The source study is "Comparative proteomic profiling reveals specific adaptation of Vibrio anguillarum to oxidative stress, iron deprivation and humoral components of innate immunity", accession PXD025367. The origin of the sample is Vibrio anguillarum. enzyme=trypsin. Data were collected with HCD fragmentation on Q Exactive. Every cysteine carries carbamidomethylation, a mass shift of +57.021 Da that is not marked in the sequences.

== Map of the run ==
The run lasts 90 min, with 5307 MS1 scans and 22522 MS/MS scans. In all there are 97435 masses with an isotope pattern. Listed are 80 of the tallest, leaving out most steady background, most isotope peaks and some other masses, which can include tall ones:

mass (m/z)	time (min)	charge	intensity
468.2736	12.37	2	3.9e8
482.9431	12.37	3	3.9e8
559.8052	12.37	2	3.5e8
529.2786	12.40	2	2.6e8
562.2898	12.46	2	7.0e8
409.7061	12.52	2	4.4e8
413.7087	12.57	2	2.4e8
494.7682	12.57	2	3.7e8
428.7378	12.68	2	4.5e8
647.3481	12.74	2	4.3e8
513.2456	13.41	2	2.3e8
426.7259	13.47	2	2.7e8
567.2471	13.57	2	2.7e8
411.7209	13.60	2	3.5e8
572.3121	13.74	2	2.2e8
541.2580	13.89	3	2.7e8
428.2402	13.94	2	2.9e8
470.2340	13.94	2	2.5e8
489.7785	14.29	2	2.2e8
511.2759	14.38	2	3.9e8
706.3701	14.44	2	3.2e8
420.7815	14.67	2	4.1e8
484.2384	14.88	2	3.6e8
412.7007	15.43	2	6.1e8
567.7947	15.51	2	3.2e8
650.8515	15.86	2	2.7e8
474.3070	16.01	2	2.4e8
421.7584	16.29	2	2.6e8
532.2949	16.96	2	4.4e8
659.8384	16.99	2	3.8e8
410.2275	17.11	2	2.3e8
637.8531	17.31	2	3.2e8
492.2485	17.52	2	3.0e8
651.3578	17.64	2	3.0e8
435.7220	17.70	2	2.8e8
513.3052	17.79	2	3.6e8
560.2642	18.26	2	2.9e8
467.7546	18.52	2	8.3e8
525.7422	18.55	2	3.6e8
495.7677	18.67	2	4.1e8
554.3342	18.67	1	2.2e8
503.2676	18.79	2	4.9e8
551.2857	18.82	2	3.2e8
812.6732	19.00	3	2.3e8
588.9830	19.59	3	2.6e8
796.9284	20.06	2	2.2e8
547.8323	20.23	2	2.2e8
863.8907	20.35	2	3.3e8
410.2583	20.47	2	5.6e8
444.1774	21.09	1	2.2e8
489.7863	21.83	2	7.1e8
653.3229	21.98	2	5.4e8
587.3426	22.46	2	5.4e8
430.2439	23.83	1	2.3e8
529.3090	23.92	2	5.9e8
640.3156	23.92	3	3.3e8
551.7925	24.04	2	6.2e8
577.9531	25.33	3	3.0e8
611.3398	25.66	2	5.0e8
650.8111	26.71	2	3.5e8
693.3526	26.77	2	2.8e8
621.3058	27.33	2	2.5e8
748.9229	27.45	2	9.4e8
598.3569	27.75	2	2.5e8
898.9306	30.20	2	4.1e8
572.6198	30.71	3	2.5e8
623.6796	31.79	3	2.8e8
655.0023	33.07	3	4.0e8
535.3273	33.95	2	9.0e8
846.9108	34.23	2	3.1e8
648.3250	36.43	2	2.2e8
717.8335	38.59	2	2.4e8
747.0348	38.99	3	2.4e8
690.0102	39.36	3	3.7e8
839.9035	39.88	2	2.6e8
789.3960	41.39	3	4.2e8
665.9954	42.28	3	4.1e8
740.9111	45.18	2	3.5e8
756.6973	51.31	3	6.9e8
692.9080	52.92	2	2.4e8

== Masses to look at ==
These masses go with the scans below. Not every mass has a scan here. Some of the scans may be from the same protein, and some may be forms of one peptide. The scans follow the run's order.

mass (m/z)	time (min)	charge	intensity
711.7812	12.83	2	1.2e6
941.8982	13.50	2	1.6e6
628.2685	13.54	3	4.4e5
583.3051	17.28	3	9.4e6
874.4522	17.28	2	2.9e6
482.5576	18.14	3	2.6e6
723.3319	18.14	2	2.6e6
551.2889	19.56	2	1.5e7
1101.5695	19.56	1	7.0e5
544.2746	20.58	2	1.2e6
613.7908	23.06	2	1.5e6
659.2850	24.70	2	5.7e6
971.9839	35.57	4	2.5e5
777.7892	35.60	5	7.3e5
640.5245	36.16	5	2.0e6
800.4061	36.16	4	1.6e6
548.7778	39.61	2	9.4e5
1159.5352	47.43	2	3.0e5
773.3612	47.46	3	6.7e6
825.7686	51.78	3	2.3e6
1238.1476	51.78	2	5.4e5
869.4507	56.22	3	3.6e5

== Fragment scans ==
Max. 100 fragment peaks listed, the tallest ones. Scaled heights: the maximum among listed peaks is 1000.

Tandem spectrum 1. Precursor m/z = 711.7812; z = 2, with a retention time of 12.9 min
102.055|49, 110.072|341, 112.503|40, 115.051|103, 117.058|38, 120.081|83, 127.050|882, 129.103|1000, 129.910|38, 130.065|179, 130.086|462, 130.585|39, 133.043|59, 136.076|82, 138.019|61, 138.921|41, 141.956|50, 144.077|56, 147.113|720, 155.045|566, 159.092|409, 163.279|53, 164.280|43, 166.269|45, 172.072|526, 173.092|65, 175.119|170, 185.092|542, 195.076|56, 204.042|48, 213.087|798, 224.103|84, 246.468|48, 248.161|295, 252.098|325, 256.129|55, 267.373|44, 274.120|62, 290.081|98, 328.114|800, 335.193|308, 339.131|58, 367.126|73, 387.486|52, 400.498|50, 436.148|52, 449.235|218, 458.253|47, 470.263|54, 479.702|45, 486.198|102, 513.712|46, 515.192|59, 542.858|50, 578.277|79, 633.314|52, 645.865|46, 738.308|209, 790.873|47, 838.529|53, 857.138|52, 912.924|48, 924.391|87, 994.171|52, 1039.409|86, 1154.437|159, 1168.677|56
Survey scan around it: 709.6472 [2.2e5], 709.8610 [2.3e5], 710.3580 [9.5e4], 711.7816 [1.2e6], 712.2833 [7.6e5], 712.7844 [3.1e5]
Annotation: 102.055 -> immonium E, 129.103 -> y1-H2O, 130.086 -> y1-NH3, 133.043 -> immonium C(cam), 144.077 -> a2, 147.113 -> y1, 155.045 -> b2-NH3, 159.092 -> immonium W, 172.072 -> b2, 248.161 -> y2, 252.098 -> b3-NH3, 328.114 -> int PDD, 335.193 -> y3, 367.126 -> b4-NH3, 449.235 -> y4, 578.277 -> y5, 738.308 -> y6, 924.391 -> y7, 1039.409 -> y8, 1154.437 -> y9
Peptide: GNPDDWCENSTK (0.90)
From: Cobalamin biosynthesis protein CobQ (EAY07_18995, A0A1Y0NTL1)

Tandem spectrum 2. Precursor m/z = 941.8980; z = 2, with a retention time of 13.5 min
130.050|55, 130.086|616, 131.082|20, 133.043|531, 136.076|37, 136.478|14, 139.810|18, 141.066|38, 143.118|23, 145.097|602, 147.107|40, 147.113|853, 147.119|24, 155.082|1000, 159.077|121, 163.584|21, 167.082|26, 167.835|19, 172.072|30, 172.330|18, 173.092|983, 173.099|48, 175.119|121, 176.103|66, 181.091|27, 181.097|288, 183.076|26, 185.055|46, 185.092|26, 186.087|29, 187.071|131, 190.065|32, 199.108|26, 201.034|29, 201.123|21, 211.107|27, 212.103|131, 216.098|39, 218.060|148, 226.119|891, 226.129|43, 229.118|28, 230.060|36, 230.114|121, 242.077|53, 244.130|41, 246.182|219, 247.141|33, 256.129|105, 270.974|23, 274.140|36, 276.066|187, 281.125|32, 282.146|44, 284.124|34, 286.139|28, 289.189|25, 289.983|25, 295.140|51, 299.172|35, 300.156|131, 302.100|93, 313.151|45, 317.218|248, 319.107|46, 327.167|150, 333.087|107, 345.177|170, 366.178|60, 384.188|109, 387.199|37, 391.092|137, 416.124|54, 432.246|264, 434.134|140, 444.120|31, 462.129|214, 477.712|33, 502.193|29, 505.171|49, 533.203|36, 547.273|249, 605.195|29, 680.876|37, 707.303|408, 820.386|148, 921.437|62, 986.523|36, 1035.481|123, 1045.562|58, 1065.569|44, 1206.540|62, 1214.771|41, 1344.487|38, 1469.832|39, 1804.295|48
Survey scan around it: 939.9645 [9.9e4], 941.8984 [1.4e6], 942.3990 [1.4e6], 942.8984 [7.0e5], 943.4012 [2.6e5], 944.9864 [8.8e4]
Annotation: 130.086 -> y1-NH3, 131.082 -> int TG-CO, 133.043 -> immonium C(cam), 141.066 -> int TG-H2O, 145.097 -> a2, 147.113 -> y1, 155.082 -> b2-H2O, 159.077 -> int TG, 172.072 -> int GN, 173.092 -> b2, 187.071 -> int DA, 190.065 -> int GC-CO, 212.103 -> int ATG-H2O, 216.098 -> int NT, 218.060 -> int GC, 226.119 -> b3-H2O, 230.114 -> int ATG, 244.130 -> b3, 246.182 -> y2, 256.129 -> int TAT-H2O, 274.140 -> int TAT, 276.066 -> int CD, 286.139 -> int DAV, 302.100 -> int DDA, 317.218 -> y3, 319.107 -> int TGC, 327.167 -> b4-H2O, 333.087 -> int GCD, 345.177 -> b4, 384.188 -> b5-H2O, 391.092 -> int CDD, 432.246 -> y4, 434.134 -> int TGCD, 462.129 -> int CDDA, 547.273 -> y5, 707.303 -> y6, 820.386 -> y7, 921.437 -> y8, 1035.481 -> y9, 1206.540 -> y11
Peptide: ATATGCDGNNTLCDDAVK (0.99)
From: Cobalamin biosynthesis protein CobQ (EAY07_18995, A0A1Y0NTL1)

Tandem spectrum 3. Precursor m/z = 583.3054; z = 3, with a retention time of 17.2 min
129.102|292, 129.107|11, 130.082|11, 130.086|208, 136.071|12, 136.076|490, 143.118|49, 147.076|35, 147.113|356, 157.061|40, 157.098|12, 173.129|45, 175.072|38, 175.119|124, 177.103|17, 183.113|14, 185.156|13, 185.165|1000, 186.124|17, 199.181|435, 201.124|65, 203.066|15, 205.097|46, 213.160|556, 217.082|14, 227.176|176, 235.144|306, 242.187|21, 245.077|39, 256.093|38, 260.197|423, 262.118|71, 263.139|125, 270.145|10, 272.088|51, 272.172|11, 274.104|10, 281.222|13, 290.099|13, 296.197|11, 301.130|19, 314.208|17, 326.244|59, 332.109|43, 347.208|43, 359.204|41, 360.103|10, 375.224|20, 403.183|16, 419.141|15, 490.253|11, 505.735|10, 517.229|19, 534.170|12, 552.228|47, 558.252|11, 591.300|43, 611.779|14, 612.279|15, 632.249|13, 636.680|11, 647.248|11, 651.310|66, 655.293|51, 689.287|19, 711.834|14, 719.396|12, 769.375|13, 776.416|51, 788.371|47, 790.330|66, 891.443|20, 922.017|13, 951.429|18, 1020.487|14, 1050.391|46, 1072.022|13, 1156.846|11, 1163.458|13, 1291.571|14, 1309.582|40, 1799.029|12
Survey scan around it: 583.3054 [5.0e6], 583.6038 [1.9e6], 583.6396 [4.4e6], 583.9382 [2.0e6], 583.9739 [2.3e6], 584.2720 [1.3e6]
Annotation: 129.102 -> y1-H2O, 130.086 -> y1-NH3, 147.076 -> int SS-CO, 147.113 -> y1, 157.061 -> int SS-H2O, 173.129 -> int LS-CO, 175.072 -> int SS, 183.113 -> int LS-H2O, 185.165 -> a2, 186.124 -> int GK, 199.181 -> int II-CO, 201.124 -> int LS, 203.066 -> int SD, 213.160 -> b2, 217.082 -> int TD, 227.176 -> int II, 242.187 -> y2-H2O, 245.077 -> int DE, 260.197 -> y2, 272.088 -> int SSD-H2O, 290.099 -> int SSD, 296.197 -> int ILS-H2O, 314.208 -> int ILS, 326.244 -> b3, 332.109 -> int SDE, 360.103 -> int DED, 375.224 -> y3, 403.183 -> int LSSD, 419.141 -> int SSDE, 490.253 -> y4, 591.300 -> y5, 611.779 -> y11++, 612.279 -> y11++ isotope, 655.293 -> y12++, 711.834 -> y13++, 719.396 -> y6, 776.416 -> y7, 891.443 -> y8, 1020.487 -> y9, 1291.571 -> y12-H2O, 1309.582 -> y12
Peptide: VIILSSDEDGKTDDIK (0.99)
From: Cobalamin biosynthesis protein CobQ (EAY07_18995, A0A1Y0NTL1)
Looks chimeric with: VYVGSEYYHYESPR, 3+, precursor 583.60. Ions: 175.119 -> y1, 263.139 -> b2, 272.172 -> y2, 359.204 -> y3, 651.310 -> y5, 788.371 -> y6, 951.429 -> y7

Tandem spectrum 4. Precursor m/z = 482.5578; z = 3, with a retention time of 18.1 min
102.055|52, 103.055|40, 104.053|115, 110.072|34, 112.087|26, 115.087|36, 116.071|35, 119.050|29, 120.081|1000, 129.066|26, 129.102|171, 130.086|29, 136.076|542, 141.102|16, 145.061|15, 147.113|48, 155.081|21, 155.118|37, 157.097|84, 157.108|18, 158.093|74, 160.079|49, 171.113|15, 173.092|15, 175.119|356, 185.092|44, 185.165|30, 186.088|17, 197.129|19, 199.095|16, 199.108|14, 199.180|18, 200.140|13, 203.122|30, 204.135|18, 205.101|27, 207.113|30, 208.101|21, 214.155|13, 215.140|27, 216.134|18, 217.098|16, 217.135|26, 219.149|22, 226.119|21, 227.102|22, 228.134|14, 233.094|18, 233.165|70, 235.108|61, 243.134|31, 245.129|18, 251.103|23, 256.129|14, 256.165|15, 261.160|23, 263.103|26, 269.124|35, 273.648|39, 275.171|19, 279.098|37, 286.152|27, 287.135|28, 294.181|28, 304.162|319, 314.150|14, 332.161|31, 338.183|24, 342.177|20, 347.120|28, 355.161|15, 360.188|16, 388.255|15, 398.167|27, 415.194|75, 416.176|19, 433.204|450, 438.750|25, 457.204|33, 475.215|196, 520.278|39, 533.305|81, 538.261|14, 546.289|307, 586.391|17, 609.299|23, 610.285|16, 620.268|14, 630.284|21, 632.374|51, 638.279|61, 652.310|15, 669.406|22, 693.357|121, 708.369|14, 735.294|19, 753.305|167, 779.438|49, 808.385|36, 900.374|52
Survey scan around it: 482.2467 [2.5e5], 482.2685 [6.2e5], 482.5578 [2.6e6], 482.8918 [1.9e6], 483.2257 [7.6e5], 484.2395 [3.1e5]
Annotation: 102.055 -> immonium E, 112.087 -> immonium R-NH3, 120.081 -> immonium F, 136.076 -> immonium Y, 145.061 -> int SG, 157.108 -> y1-H2O, 158.093 -> y1-NH3, 175.119 -> y1, 199.108 -> b2-NH3, 208.101 -> y3-H2O++, 215.140 -> int LE-CO, 216.134 -> b2, 233.165 -> int FL-CO, 235.108 -> int DF-CO, 243.134 -> int LE, 251.103 -> int DY-CO, 256.129 -> b3-NH3, 261.160 -> int FL, 263.103 -> int DF, 273.648 -> y4++, 279.098 -> int DY, 286.152 -> y2-H2O, 287.135 -> y2-NH3, 304.162 -> y2, 342.177 -> b4-H2O, 347.120 -> int SGSD, 360.188 -> b4, 415.194 -> y3-H2O, 416.176 -> y3-NH3, 433.204 -> y3, 457.204 -> b5-H2O, 475.215 -> b5, 546.289 -> y4, 610.285 -> a6, 620.268 -> b6-H2O, 638.279 -> b6, 693.357 -> y5, 735.294 -> b7-H2O, 753.305 -> b7, 808.385 -> y6, 900.374 -> b8
Peptide: KSGSDYDFLEER (0.99)
From: Cobalamin biosynthesis protein CobQ (EAY07_18995, A0A1Y0NTL1)

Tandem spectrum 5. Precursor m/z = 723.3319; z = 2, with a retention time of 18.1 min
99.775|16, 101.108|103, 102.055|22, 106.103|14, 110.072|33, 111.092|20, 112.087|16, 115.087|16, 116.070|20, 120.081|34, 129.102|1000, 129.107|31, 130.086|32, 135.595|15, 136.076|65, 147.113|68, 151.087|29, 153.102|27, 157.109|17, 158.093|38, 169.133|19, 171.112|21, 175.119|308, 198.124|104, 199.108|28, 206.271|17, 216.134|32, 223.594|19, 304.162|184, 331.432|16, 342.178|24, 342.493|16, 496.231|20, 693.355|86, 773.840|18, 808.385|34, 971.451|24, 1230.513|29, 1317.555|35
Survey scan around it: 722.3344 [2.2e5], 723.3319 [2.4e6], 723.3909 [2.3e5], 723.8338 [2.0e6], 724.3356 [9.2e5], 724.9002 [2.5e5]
The same neutral mass as scan 4, at another charge and at about the same time. Shared peaks include that scan's b2, y1, y2, y5 and y6.
Annotation: 101.108 -> a1, 102.055 -> immonium E, 112.087 -> immonium R-NH3, 120.081 -> immonium F, 136.076 -> immonium Y, 157.109 -> y1-H2O, 158.093 -> y1-NH3, 175.119 -> y1, 198.124 -> b2-H2O, 199.108 -> b2-NH3, 216.134 -> b2, 304.162 -> y2, 342.178 -> b4-H2O, 693.355 -> y5, 808.385 -> y6, 971.451 -> y7, 1230.513 -> y10, 1317.555 -> y11
Peptide: KSGSDYDFLEER (0.99)
From: Cobalamin biosynthesis protein CobQ (EAY07_18995, A0A1Y0NTL1)

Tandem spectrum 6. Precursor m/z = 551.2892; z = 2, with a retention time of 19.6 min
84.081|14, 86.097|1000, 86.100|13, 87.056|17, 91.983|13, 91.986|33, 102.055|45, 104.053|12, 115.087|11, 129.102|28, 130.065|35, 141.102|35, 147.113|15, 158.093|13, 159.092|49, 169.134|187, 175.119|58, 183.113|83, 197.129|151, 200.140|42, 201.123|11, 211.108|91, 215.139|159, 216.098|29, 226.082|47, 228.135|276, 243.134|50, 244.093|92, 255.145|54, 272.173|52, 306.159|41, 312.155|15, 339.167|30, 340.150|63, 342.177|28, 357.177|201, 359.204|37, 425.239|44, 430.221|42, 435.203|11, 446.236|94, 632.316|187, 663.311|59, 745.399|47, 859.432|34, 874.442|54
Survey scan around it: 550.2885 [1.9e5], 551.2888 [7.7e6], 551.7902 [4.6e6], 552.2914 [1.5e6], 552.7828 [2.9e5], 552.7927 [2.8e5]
Annotation: 86.097 -> immonium L/I, 87.056 -> immonium N, 102.055 -> immonium E, 158.093 -> y1-NH3, 159.092 -> immonium W, 175.119 -> y1, 200.140 -> a2, 211.108 -> b2-NH3, 215.139 -> int EI-CO, 216.098 -> int NE-CO, 226.082 -> int NE-H2O, 228.135 -> b2, 243.134 -> int EI, 244.093 -> int NE, 255.145 -> y2-NH3, 272.173 -> y2, 339.167 -> b3-H2O, 340.150 -> b3-NH3, 342.177 -> y3-NH3, 357.177 -> b3, 359.204 -> y3, 446.236 -> y4, 632.316 -> y5, 745.399 -> y6, 874.442 -> y7
Peptide: INEIWSSPR (0.99)
From: Cobalamin biosynthesis protein CobQ (EAY07_18995, A0A1Y0NTL1)

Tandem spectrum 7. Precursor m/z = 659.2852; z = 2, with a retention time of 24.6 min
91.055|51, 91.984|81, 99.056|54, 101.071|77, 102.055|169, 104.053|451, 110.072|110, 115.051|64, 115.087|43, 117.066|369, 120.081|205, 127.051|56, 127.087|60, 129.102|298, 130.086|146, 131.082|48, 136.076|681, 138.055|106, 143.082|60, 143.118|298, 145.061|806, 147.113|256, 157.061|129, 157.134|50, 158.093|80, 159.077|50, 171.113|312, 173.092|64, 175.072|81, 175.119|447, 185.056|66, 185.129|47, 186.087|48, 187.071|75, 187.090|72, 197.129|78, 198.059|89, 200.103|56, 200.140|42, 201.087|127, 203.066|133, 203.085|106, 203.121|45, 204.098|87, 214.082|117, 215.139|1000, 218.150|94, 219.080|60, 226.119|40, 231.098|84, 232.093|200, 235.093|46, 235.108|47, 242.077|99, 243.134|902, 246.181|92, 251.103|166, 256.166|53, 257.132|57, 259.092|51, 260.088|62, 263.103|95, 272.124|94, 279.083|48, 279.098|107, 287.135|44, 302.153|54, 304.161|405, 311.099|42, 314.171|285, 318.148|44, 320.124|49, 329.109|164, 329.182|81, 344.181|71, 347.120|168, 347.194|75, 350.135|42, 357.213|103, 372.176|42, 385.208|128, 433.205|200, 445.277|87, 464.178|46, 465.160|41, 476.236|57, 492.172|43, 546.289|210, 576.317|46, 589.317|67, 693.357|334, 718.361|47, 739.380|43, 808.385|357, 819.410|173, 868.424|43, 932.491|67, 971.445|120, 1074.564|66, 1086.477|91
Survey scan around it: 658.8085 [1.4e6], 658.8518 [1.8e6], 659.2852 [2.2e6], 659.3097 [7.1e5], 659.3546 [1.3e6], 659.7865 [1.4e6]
Against scan 5, the neutral mass is about 128.09 Da lighter. The peaks in common include scan 5's y1, y2, y5, y6 and y7.
Annotation: 102.055 -> immonium E, 117.066 -> a2, 120.081 -> immonium F, 127.051 -> b2-H2O, 136.076 -> immonium Y, 145.061 -> b2, 158.093 -> y1-NH3, 175.119 -> y1, 204.098 -> a3, 214.082 -> b3-H2O, 232.093 -> b3, 242.077 -> int GSD-H2O, 260.088 -> int GSD, 287.135 -> y2-NH3, 304.161 -> y2, 329.109 -> b4-H2O, 347.120 -> b4, 372.176 -> int LEE, 433.205 -> y3, 492.172 -> b5-H2O, 546.289 -> y4, 693.357 -> y5, 808.385 -> y6, 971.445 -> y7, 1086.477 -> y8
Peptide: SGSDYDFLEER (0.99)
From: Cobalamin biosynthesis protein CobQ (EAY07_18995, A0A1Y0NTL1)
Looks chimeric with: IEAAITELEEAK, 2+, precursor 658.85. Ions: 147.113 -> y1, 218.150 -> y2, 243.134 -> b2, 314.171 -> b3, 347.194 -> y3, 385.208 -> b4, 476.236 -> y4, 589.317 -> y5, 718.361 -> y6, 819.410 -> y7, 932.491 -> y8, 1074.564 -> y10

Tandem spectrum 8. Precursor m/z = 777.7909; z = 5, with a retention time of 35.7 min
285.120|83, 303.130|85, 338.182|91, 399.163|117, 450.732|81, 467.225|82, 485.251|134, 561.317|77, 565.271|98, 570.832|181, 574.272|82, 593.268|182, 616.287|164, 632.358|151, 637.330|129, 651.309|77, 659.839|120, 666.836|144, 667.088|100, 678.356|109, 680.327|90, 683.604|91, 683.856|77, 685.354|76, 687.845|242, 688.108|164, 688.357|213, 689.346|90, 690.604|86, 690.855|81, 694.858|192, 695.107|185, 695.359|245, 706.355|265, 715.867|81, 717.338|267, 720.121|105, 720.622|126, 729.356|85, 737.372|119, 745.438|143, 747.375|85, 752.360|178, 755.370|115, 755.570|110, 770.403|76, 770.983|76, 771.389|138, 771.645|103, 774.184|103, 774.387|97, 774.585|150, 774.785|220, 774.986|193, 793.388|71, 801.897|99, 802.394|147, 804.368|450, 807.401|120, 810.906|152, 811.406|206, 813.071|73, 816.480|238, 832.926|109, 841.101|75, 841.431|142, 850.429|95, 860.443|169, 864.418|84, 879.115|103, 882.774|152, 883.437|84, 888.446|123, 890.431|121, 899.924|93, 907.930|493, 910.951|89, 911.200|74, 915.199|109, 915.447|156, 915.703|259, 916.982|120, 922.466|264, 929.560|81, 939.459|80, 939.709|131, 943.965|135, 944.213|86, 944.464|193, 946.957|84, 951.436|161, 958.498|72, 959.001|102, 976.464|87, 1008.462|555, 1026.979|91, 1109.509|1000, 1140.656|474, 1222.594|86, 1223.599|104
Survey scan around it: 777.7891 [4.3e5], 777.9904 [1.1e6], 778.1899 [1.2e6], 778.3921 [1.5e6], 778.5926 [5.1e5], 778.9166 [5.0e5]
Annotation: 338.182 -> y2, 450.732 -> b8++, 467.225 -> int DHIT, 485.251 -> y3, 593.268 -> int PDKDH, 616.287 -> y4, 651.309 -> y16+++, 680.327 -> y11++, 706.355 -> int PDKDHI, 717.338 -> y5, 737.372 -> b13++, 774.184 -> parent-H2O^5, 774.387 -> parent-NH3^5, 774.585 -> parent-NH3^5 isotope, 774.785 -> parent-NH3^5 2nd isotope, 774.986 -> parent-NH3^5 3rd isotope, 801.897 -> y13++, 802.394 -> b14-NH3++, 804.368 -> y6, 810.906 -> b14++, 811.406 -> b14++ isotope, 860.443 -> b15++, 888.446 -> b23+++, 907.930 -> y15++, 916.982 -> b16++, 951.436 -> y7, 958.498 -> b17-H2O++, 959.001 -> b17-NH3++, 976.464 -> y16++, 1008.462 -> y8, 1026.979 -> y17++, 1109.509 -> y9, 1222.594 -> y10, 1223.599 -> y10 isotope
Peptide: LNTDDKGRPYVDVFVLTHPDKDHITGFSTMFYR (0.99)
From: Cobalamin biosynthesis protein CobQ (EAY07_18995, A0A1Y0NTL1)

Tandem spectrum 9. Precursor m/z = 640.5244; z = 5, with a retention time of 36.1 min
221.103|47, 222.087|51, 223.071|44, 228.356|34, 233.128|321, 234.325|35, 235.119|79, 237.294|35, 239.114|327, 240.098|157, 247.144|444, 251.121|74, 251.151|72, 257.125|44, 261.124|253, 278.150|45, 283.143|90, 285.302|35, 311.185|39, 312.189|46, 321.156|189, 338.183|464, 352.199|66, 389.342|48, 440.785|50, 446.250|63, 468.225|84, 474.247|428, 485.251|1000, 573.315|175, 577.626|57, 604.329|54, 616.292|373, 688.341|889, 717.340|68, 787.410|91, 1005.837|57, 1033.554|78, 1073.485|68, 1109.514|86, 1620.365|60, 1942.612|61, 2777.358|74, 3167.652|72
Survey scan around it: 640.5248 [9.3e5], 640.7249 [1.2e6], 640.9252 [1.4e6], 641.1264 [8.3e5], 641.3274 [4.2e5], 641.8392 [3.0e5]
Compared with scan 8, the neutral mass is about 686.33 Da lighter. Recurring here: scan 8's y2, y3, y4, y5 and y9.
Annotation: 221.103 -> int TH-H2O, 233.128 -> int PY-CO, 235.119 -> int HP, 239.114 -> int TH, 247.144 -> int VF, 251.151 -> int HI, 261.124 -> int PY, 311.185 -> b3, 321.156 -> y2-NH3, 338.183 -> y2, 352.199 -> int LTH, 446.250 -> a4, 468.225 -> y3-NH3, 474.247 -> b4, 485.251 -> y3, 573.315 -> b5, 616.292 -> y4, 688.341 -> b6, 717.340 -> y5, 787.410 -> b7, 1033.554 -> b9, 1109.514 -> y9
Peptide: GRPYVDVFVLTHPDKDHITGFSTMFYR (0.90)
From: Cobalamin biosynthesis protein CobQ (EAY07_18995, A0A1Y0NTL1)

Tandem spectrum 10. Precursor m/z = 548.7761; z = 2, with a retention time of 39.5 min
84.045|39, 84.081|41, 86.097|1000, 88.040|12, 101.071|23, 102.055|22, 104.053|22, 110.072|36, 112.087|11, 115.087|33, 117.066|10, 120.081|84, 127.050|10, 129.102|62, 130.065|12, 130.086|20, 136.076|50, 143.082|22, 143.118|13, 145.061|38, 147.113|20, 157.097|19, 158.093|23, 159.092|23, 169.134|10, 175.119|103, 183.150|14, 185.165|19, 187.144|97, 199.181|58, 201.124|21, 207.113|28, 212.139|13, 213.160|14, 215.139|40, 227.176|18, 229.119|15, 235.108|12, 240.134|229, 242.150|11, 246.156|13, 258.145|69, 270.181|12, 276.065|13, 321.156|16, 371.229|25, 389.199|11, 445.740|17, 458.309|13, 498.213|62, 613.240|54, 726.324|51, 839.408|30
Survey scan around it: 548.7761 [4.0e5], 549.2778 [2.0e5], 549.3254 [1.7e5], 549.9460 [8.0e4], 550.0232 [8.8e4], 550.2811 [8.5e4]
Annotation: 86.097 -> immonium L/I, 88.040 -> immonium D, 112.087 -> immonium R-NH3, 117.066 -> a1, 136.076 -> immonium Y, 145.061 -> b1, 158.093 -> y1-NH3, 175.119 -> y1, 199.181 -> int IL-CO, 201.124 -> int ID-CO, 227.176 -> int IL, 229.119 -> int ID, 240.134 -> b2-H2O, 258.145 -> b2, 276.065 -> int DC, 321.156 -> y2-NH3, 371.229 -> b3, 498.213 -> y3, 613.240 -> y4, 726.324 -> y5, 839.408 -> y6
Peptide: [+43.0058]-TILIDCYR (0.90)
From: Cobalamin biosynthesis protein CobQ (EAY07_18995, A0A1Y0NTL1)

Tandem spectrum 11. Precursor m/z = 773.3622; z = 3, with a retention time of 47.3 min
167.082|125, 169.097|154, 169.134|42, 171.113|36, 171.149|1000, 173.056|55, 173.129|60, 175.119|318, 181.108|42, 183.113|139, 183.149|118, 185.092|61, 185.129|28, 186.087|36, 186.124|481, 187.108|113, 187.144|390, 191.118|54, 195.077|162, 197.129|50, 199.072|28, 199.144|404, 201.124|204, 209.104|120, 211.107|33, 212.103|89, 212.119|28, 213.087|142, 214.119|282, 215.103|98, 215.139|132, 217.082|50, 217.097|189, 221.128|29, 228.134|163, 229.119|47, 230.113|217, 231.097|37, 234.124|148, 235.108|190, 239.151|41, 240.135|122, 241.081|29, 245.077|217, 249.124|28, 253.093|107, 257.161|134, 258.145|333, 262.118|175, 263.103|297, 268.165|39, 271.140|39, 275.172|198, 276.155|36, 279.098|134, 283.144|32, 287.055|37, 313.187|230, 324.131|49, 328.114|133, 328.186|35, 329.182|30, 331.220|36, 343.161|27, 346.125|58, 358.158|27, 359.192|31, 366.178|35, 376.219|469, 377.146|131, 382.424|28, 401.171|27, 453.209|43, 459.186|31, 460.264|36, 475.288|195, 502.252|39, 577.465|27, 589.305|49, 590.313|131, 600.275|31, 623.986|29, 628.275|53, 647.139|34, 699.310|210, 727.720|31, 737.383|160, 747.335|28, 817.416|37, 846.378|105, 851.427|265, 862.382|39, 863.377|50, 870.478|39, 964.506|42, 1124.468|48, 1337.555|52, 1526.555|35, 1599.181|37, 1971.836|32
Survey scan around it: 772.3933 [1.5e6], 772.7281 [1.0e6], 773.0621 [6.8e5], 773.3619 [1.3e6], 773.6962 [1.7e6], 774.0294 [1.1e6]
Annotation: 235.108 -> a2, 257.161 -> y2-H2O, 258.145 -> y2-NH3, 263.103 -> b2, 275.172 -> y2, 324.131 -> int DHA, 328.114 -> int DET-H2O, 329.182 -> int TLN, 346.125 -> int DET, 359.192 -> y3-NH3, 366.178 -> int LDH, 376.219 -> y3, 377.146 -> int NFD, 475.288 -> y4, 590.313 -> y5, 600.275 -> a5, 628.275 -> b5, 699.310 -> b6, 737.383 -> y6, 846.378 -> b7, 851.427 -> y7, 964.506 -> y8, 1124.468 -> b9
Peptide: FDLDHAFYDETLNFDVTQK (0.99)
From: Cobalamin biosynthesis protein CobQ (EAY07_18995, A0A1Y0NTL1)

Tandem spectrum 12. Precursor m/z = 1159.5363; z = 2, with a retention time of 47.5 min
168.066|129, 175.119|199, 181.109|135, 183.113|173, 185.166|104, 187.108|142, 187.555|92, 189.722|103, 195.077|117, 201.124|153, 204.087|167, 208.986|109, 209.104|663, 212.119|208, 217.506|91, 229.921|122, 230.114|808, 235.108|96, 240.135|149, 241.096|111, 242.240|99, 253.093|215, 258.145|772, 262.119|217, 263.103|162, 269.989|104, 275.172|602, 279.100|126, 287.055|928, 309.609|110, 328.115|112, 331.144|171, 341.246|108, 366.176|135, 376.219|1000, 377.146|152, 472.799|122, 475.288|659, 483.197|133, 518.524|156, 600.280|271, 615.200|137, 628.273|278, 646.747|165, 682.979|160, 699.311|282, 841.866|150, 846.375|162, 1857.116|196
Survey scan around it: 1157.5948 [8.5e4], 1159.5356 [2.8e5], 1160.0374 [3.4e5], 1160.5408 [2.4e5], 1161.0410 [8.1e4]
Same neutral mass as scan 11, in a different charge state and at about the same time. Recurring here: that scan's b2, b5, b6, b7, y2, y3 and y4.
Annotation: 235.108 -> a2, 258.145 -> y2-NH3, 263.103 -> b2, 275.172 -> y2, 366.176 -> int LDH, 376.219 -> y3, 377.146 -> int NFD, 475.288 -> y4, 600.280 -> a5, 628.273 -> b5, 699.311 -> b6, 846.375 -> b7
Peptide: FDLDHAFYDETLNFDVTQK (0.90)
From: Cobalamin biosynthesis protein CobQ (EAY07_18995, A0A1Y0NTL1)

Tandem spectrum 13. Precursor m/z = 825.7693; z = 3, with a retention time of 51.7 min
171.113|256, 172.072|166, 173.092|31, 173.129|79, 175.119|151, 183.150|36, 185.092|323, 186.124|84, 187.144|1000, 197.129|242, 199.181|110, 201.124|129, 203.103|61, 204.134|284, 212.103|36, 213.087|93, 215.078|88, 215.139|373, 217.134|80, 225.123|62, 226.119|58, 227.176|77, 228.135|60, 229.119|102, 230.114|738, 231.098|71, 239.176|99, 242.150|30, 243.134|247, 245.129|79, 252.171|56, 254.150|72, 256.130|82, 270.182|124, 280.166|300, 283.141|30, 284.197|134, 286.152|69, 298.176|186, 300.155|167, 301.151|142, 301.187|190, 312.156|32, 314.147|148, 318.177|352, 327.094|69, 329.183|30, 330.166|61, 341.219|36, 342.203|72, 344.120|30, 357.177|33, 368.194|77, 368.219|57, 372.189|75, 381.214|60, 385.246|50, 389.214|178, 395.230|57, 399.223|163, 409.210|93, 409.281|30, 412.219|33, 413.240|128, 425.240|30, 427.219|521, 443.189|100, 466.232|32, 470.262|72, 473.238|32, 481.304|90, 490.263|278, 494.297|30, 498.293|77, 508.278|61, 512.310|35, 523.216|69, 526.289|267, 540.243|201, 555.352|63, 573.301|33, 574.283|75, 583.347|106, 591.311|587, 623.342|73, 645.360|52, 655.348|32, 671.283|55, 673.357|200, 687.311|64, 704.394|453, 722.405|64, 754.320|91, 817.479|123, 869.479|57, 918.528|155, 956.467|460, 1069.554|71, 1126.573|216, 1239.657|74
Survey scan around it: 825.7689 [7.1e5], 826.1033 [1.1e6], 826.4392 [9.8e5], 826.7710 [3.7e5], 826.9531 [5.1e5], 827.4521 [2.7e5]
Annotation: 186.124 -> y2-H2O, 187.144 -> a2, 197.129 -> b2-H2O, 204.134 -> y2, 215.139 -> b2, 254.150 -> int PVG, 280.166 -> int LPS-H2O, 284.197 -> a3, 298.176 -> int LPS, 301.151 -> y3-NH3, 312.156 -> int SIE-H2O, 318.177 -> y3, 330.166 -> int SIE, 342.203 -> int IEV, 344.120 -> int GNGD, 368.194 -> int PVGN, 372.189 -> y4-NH3, 381.214 -> b4-H2O, 389.214 -> y4, 399.223 -> b4, 427.219 -> int PSIE, 473.238 -> y5-NH3, 490.263 -> y5, 494.297 -> b5-H2O, 512.310 -> b5, 526.289 -> int PSIEV, 540.243 -> int PVGNGD, 573.301 -> y6-H2O, 574.283 -> y6-NH3, 591.311 -> y6, 623.342 -> b6-H2O, 673.357 -> int PSIEVF, 704.394 -> y7, 722.405 -> b7-H2O, 817.479 -> y8, 869.479 -> b8-H2O, 918.528 -> y9
Peptide: TLPSIEVFPVGNGDMTLITTANGK (0.90)
From: Cobalamin biosynthesis protein CobQ (EAY07_18995, A0A1Y0NTL1)

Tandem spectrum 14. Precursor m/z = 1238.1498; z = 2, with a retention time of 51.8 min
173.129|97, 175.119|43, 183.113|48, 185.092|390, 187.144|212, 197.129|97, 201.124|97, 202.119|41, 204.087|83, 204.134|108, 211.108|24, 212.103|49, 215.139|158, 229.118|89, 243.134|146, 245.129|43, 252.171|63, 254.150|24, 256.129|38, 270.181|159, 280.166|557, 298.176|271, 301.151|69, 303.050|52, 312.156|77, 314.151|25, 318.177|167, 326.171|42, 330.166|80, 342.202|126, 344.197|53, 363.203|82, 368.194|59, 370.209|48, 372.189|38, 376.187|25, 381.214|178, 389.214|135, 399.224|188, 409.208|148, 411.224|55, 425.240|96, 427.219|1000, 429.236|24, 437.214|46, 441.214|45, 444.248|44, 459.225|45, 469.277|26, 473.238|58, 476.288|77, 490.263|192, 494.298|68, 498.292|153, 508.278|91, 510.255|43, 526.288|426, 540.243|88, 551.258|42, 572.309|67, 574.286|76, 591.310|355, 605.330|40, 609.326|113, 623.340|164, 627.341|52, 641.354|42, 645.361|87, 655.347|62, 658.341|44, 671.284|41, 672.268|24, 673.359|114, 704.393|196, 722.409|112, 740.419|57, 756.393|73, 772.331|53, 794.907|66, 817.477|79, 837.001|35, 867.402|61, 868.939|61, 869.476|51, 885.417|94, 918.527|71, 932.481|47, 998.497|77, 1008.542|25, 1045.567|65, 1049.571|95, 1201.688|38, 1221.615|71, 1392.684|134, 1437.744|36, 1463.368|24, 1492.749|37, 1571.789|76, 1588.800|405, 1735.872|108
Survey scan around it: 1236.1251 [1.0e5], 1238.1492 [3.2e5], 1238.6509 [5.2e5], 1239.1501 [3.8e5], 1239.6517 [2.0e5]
The same neutral mass as scan 13, in a different charge state and at about the same time. Shared peaks include that scan's y2, y3, y4, y5, y6, y7, y8 and y9.
Annotation: 187.144 -> a2, 197.129 -> b2-H2O, 204.134 -> y2, 215.139 -> b2, 254.150 -> int PVG, 280.166 -> int LPS-H2O, 298.176 -> int LPS, 301.151 -> y3-NH3, 312.156 -> int SIE-H2O, 318.177 -> y3, 330.166 -> int SIE, 342.202 -> int IEV, 344.197 -> int VFP, 368.194 -> int PVGN, 372.189 -> y4-NH3, 376.187 -> int EVF, 381.214 -> b4-H2O, 389.214 -> y4, 399.224 -> b4, 427.219 -> int PSIE, 429.236 -> int SIEV, 473.238 -> y5-NH3, 490.263 -> y5, 494.298 -> b5-H2O, 526.288 -> int PSIEV, 540.243 -> int PVGNGD, 574.286 -> y6-NH3, 591.310 -> y6, 623.340 -> b6-H2O, 641.354 -> b6, 673.359 -> int PSIEVF, 704.393 -> y7, 722.409 -> b7-H2O, 740.419 -> b7, 794.907 -> y16++, 817.477 -> y8, 869.476 -> b8-H2O, 918.527 -> y9, 1049.571 -> y10, 1221.615 -> y12, 1392.684 -> y14, 1588.800 -> y16, 1735.872 -> y17
Peptide: TLPSIEVFPVGNGDMTLITTANGK (0.99)
From: Cobalamin biosynthesis protein CobQ (EAY07_18995, A0A1Y0NTL1)

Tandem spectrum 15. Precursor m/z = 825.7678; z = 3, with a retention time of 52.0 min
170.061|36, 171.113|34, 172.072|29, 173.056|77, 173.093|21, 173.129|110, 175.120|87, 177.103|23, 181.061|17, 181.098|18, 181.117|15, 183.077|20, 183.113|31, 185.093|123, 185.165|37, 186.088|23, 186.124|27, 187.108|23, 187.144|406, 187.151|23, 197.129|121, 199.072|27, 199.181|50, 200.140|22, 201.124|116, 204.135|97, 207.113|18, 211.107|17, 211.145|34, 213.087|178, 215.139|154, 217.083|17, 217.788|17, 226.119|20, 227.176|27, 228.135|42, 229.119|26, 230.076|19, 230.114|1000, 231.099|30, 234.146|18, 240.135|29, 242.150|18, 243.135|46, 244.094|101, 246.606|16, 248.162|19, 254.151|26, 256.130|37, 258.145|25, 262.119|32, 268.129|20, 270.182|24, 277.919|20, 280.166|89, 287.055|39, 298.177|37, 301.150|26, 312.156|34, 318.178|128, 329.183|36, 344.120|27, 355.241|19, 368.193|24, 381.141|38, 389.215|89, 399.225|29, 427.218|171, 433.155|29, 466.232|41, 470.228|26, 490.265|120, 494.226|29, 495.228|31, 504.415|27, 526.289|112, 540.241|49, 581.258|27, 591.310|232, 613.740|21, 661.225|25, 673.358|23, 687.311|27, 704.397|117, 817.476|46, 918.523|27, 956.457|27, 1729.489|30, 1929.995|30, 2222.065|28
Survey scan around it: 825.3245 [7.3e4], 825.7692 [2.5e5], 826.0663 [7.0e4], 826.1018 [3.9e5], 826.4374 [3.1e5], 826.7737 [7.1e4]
The same neutral mass as scan 14, at another charge and at about the same time. The peaks in common include that scan's y2, y3, y4, y5, y6, y7, y8 and y9.
Annotation: 186.124 -> y2-H2O, 187.108 -> y2-NH3, 187.144 -> a2, 197.129 -> b2-H2O, 204.135 -> y2, 215.139 -> b2, 254.151 -> int PVG, 280.166 -> int LPS-H2O, 298.177 -> int LPS, 301.150 -> y3-NH3, 318.178 -> y3, 344.120 -> int GNGD, 368.193 -> int PVGN, 389.215 -> y4, 399.225 -> b4, 427.218 -> int PSIE, 490.265 -> y5, 526.289 -> int PSIEV, 540.241 -> int PVGNGD, 591.310 -> y6, 673.358 -> int PSIEVF, 704.397 -> y7, 817.476 -> y8, 918.523 -> y9
Peptide: TLPSIEVFPVGNGDMTLITTANGK (0.90)
From: Cobalamin biosynthesis protein CobQ (EAY07_18995, A0A1Y0NTL1)

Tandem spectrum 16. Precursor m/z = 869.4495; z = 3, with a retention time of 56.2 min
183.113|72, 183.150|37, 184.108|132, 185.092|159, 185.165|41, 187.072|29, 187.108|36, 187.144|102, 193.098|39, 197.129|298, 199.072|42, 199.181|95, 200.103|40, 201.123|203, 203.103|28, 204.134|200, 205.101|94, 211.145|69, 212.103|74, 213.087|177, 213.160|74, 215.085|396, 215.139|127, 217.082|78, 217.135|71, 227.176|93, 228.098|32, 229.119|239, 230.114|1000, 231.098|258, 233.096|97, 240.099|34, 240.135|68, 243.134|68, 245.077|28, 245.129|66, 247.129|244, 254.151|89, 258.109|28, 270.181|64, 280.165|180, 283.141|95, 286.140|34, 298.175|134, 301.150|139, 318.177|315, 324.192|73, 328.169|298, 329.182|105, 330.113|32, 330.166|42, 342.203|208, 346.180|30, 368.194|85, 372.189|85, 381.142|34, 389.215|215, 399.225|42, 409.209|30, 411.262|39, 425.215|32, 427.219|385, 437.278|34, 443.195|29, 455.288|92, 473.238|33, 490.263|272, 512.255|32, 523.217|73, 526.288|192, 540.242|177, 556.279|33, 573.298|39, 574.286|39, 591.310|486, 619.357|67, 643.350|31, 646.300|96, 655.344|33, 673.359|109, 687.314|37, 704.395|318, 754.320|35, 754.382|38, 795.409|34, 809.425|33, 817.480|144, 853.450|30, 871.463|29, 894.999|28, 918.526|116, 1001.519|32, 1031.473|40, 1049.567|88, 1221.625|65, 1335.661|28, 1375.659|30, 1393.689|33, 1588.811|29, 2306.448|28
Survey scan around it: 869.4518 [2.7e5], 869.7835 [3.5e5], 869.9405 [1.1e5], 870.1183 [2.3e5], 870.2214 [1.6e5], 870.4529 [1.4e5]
Relative to scan 13, this peptide measures about 131.04 Da heavier. Shared peaks include that scan's y2, y3, y4, y5, y6, y7, y8 and y9. Moved by the same mass: scan 13's b2 to 346.180 (b3 here), b5 to 643.350 (b6 here).
Annotation: 187.108 -> y2-NH3, 204.134 -> y2, 205.101 -> a2, 215.085 -> b2-H2O, 233.096 -> b2, 254.151 -> int PVG, 280.165 -> int LPS-H2O, 298.175 -> int LPS, 301.150 -> y3-NH3, 318.177 -> y3, 324.192 -> int IEV-H2O, 328.169 -> b3-H2O, 330.166 -> int SIE, 342.203 -> int IEV, 346.180 -> b3, 368.194 -> int PVGN, 372.189 -> y4-NH3, 389.215 -> y4, 399.225 -> int TLPS, 411.262 -> int LPSI, 425.215 -> int PVGNG, 427.219 -> int PSIE, 473.238 -> y5-NH3, 490.263 -> y5, 512.255 -> b5-H2O, 526.288 -> int PSIEV, 540.242 -> int PVGNGD, 573.298 -> y6-H2O, 574.286 -> y6-NH3, 591.310 -> y6, 643.350 -> b6, 673.359 -> int PSIEVF, 704.395 -> y7, 754.382 -> b7-H2O, 817.480 -> y8, 853.450 -> b8-H2O, 871.463 -> b8, 918.526 -> y9, 1049.567 -> y10, 1221.625 -> y12, 1335.661 -> y13, 1375.659 -> y14-NH3, 1588.811 -> y16
Peptide: MTLPSIEVFPVGNGDMTLITTANGK (0.99)
From: Cobalamin biosynthesis protein CobQ (EAY07_18995, A0A1Y0NTL1)

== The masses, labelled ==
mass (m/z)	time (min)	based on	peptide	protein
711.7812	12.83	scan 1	GNPDDWCENSTK	Cobalamin biosynthesis protein CobQ (A0A1Y0NTL1)
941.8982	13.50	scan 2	ATATGCDGNNTLCDDAVK	Cobalamin biosynthesis protein CobQ (A0A1Y0NTL1)
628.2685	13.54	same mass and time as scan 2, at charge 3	ATATGCDGNNTLCDDAVK	Cobalamin biosynthesis protein CobQ (A0A1Y0NTL1)
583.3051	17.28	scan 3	VIILSSDEDGKTDDIK	Cobalamin biosynthesis protein CobQ (A0A1Y0NTL1)
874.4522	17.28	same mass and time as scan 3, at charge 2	VIILSSDEDGKTDDIK	Cobalamin biosynthesis protein CobQ (A0A1Y0NTL1)
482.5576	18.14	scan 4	KSGSDYDFLEER	Cobalamin biosynthesis protein CobQ (A0A1Y0NTL1)
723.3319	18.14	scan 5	KSGSDYDFLEER	Cobalamin biosynthesis protein CobQ (A0A1Y0NTL1)
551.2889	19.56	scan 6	INEIWSSPR	Cobalamin biosynthesis protein CobQ (A0A1Y0NTL1)
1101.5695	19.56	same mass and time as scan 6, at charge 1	INEIWSSPR	Cobalamin biosynthesis protein CobQ (A0A1Y0NTL1)
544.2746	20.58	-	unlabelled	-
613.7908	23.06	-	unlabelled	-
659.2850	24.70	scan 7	SGSDYDFLEER	Cobalamin biosynthesis protein CobQ (A0A1Y0NTL1)
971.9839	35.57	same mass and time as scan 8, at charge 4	LNTDDKGRPYVDVFVLTHPDKDHITGFSTMFYR	Cobalamin biosynthesis protein CobQ (A0A1Y0NTL1)
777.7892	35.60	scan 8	LNTDDKGRPYVDVFVLTHPDKDHITGFSTMFYR	Cobalamin biosynthesis protein CobQ (A0A1Y0NTL1)
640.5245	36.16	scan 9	GRPYVDVFVLTHPDKDHITGFSTMFYR	Cobalamin biosynthesis protein CobQ (A0A1Y0NTL1)
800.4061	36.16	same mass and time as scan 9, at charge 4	GRPYVDVFVLTHPDKDHITGFSTMFYR	Cobalamin biosynthesis protein CobQ (A0A1Y0NTL1)
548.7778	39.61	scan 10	[+43.0058]-TILIDCYR	Cobalamin biosynthesis protein CobQ (A0A1Y0NTL1)
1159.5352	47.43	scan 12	FDLDHAFYDETLNFDVTQK	Cobalamin biosynthesis protein CobQ (A0A1Y0NTL1)
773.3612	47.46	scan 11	FDLDHAFYDETLNFDVTQK	Cobalamin biosynthesis protein CobQ (A0A1Y0NTL1)
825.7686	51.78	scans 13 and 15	TLPSIEVFPVGNGDMTLITTANGK	Cobalamin biosynthesis protein CobQ (A0A1Y0NTL1)
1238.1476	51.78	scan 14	TLPSIEVFPVGNGDMTLITTANGK	Cobalamin biosynthesis protein CobQ (A0A1Y0NTL1)
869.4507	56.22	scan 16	MTLPSIEVFPVGNGDMTLITTANGK	Cobalamin biosynthesis protein CobQ (A0A1Y0NTL1)

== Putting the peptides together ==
- Scans 1, 2, 3, 4, 5, 6, 7, 8, 9, 10, 11, 12, 13, 14, 15 and 16: 12 peptides of Cobalamin biosynthesis protein CobQ (EAY07_18995, A0A1Y0NTL1). These scans cover residues 1-45, 50-94, 97-105, 110-127, 152-167 and 219-237 of its 401 residues.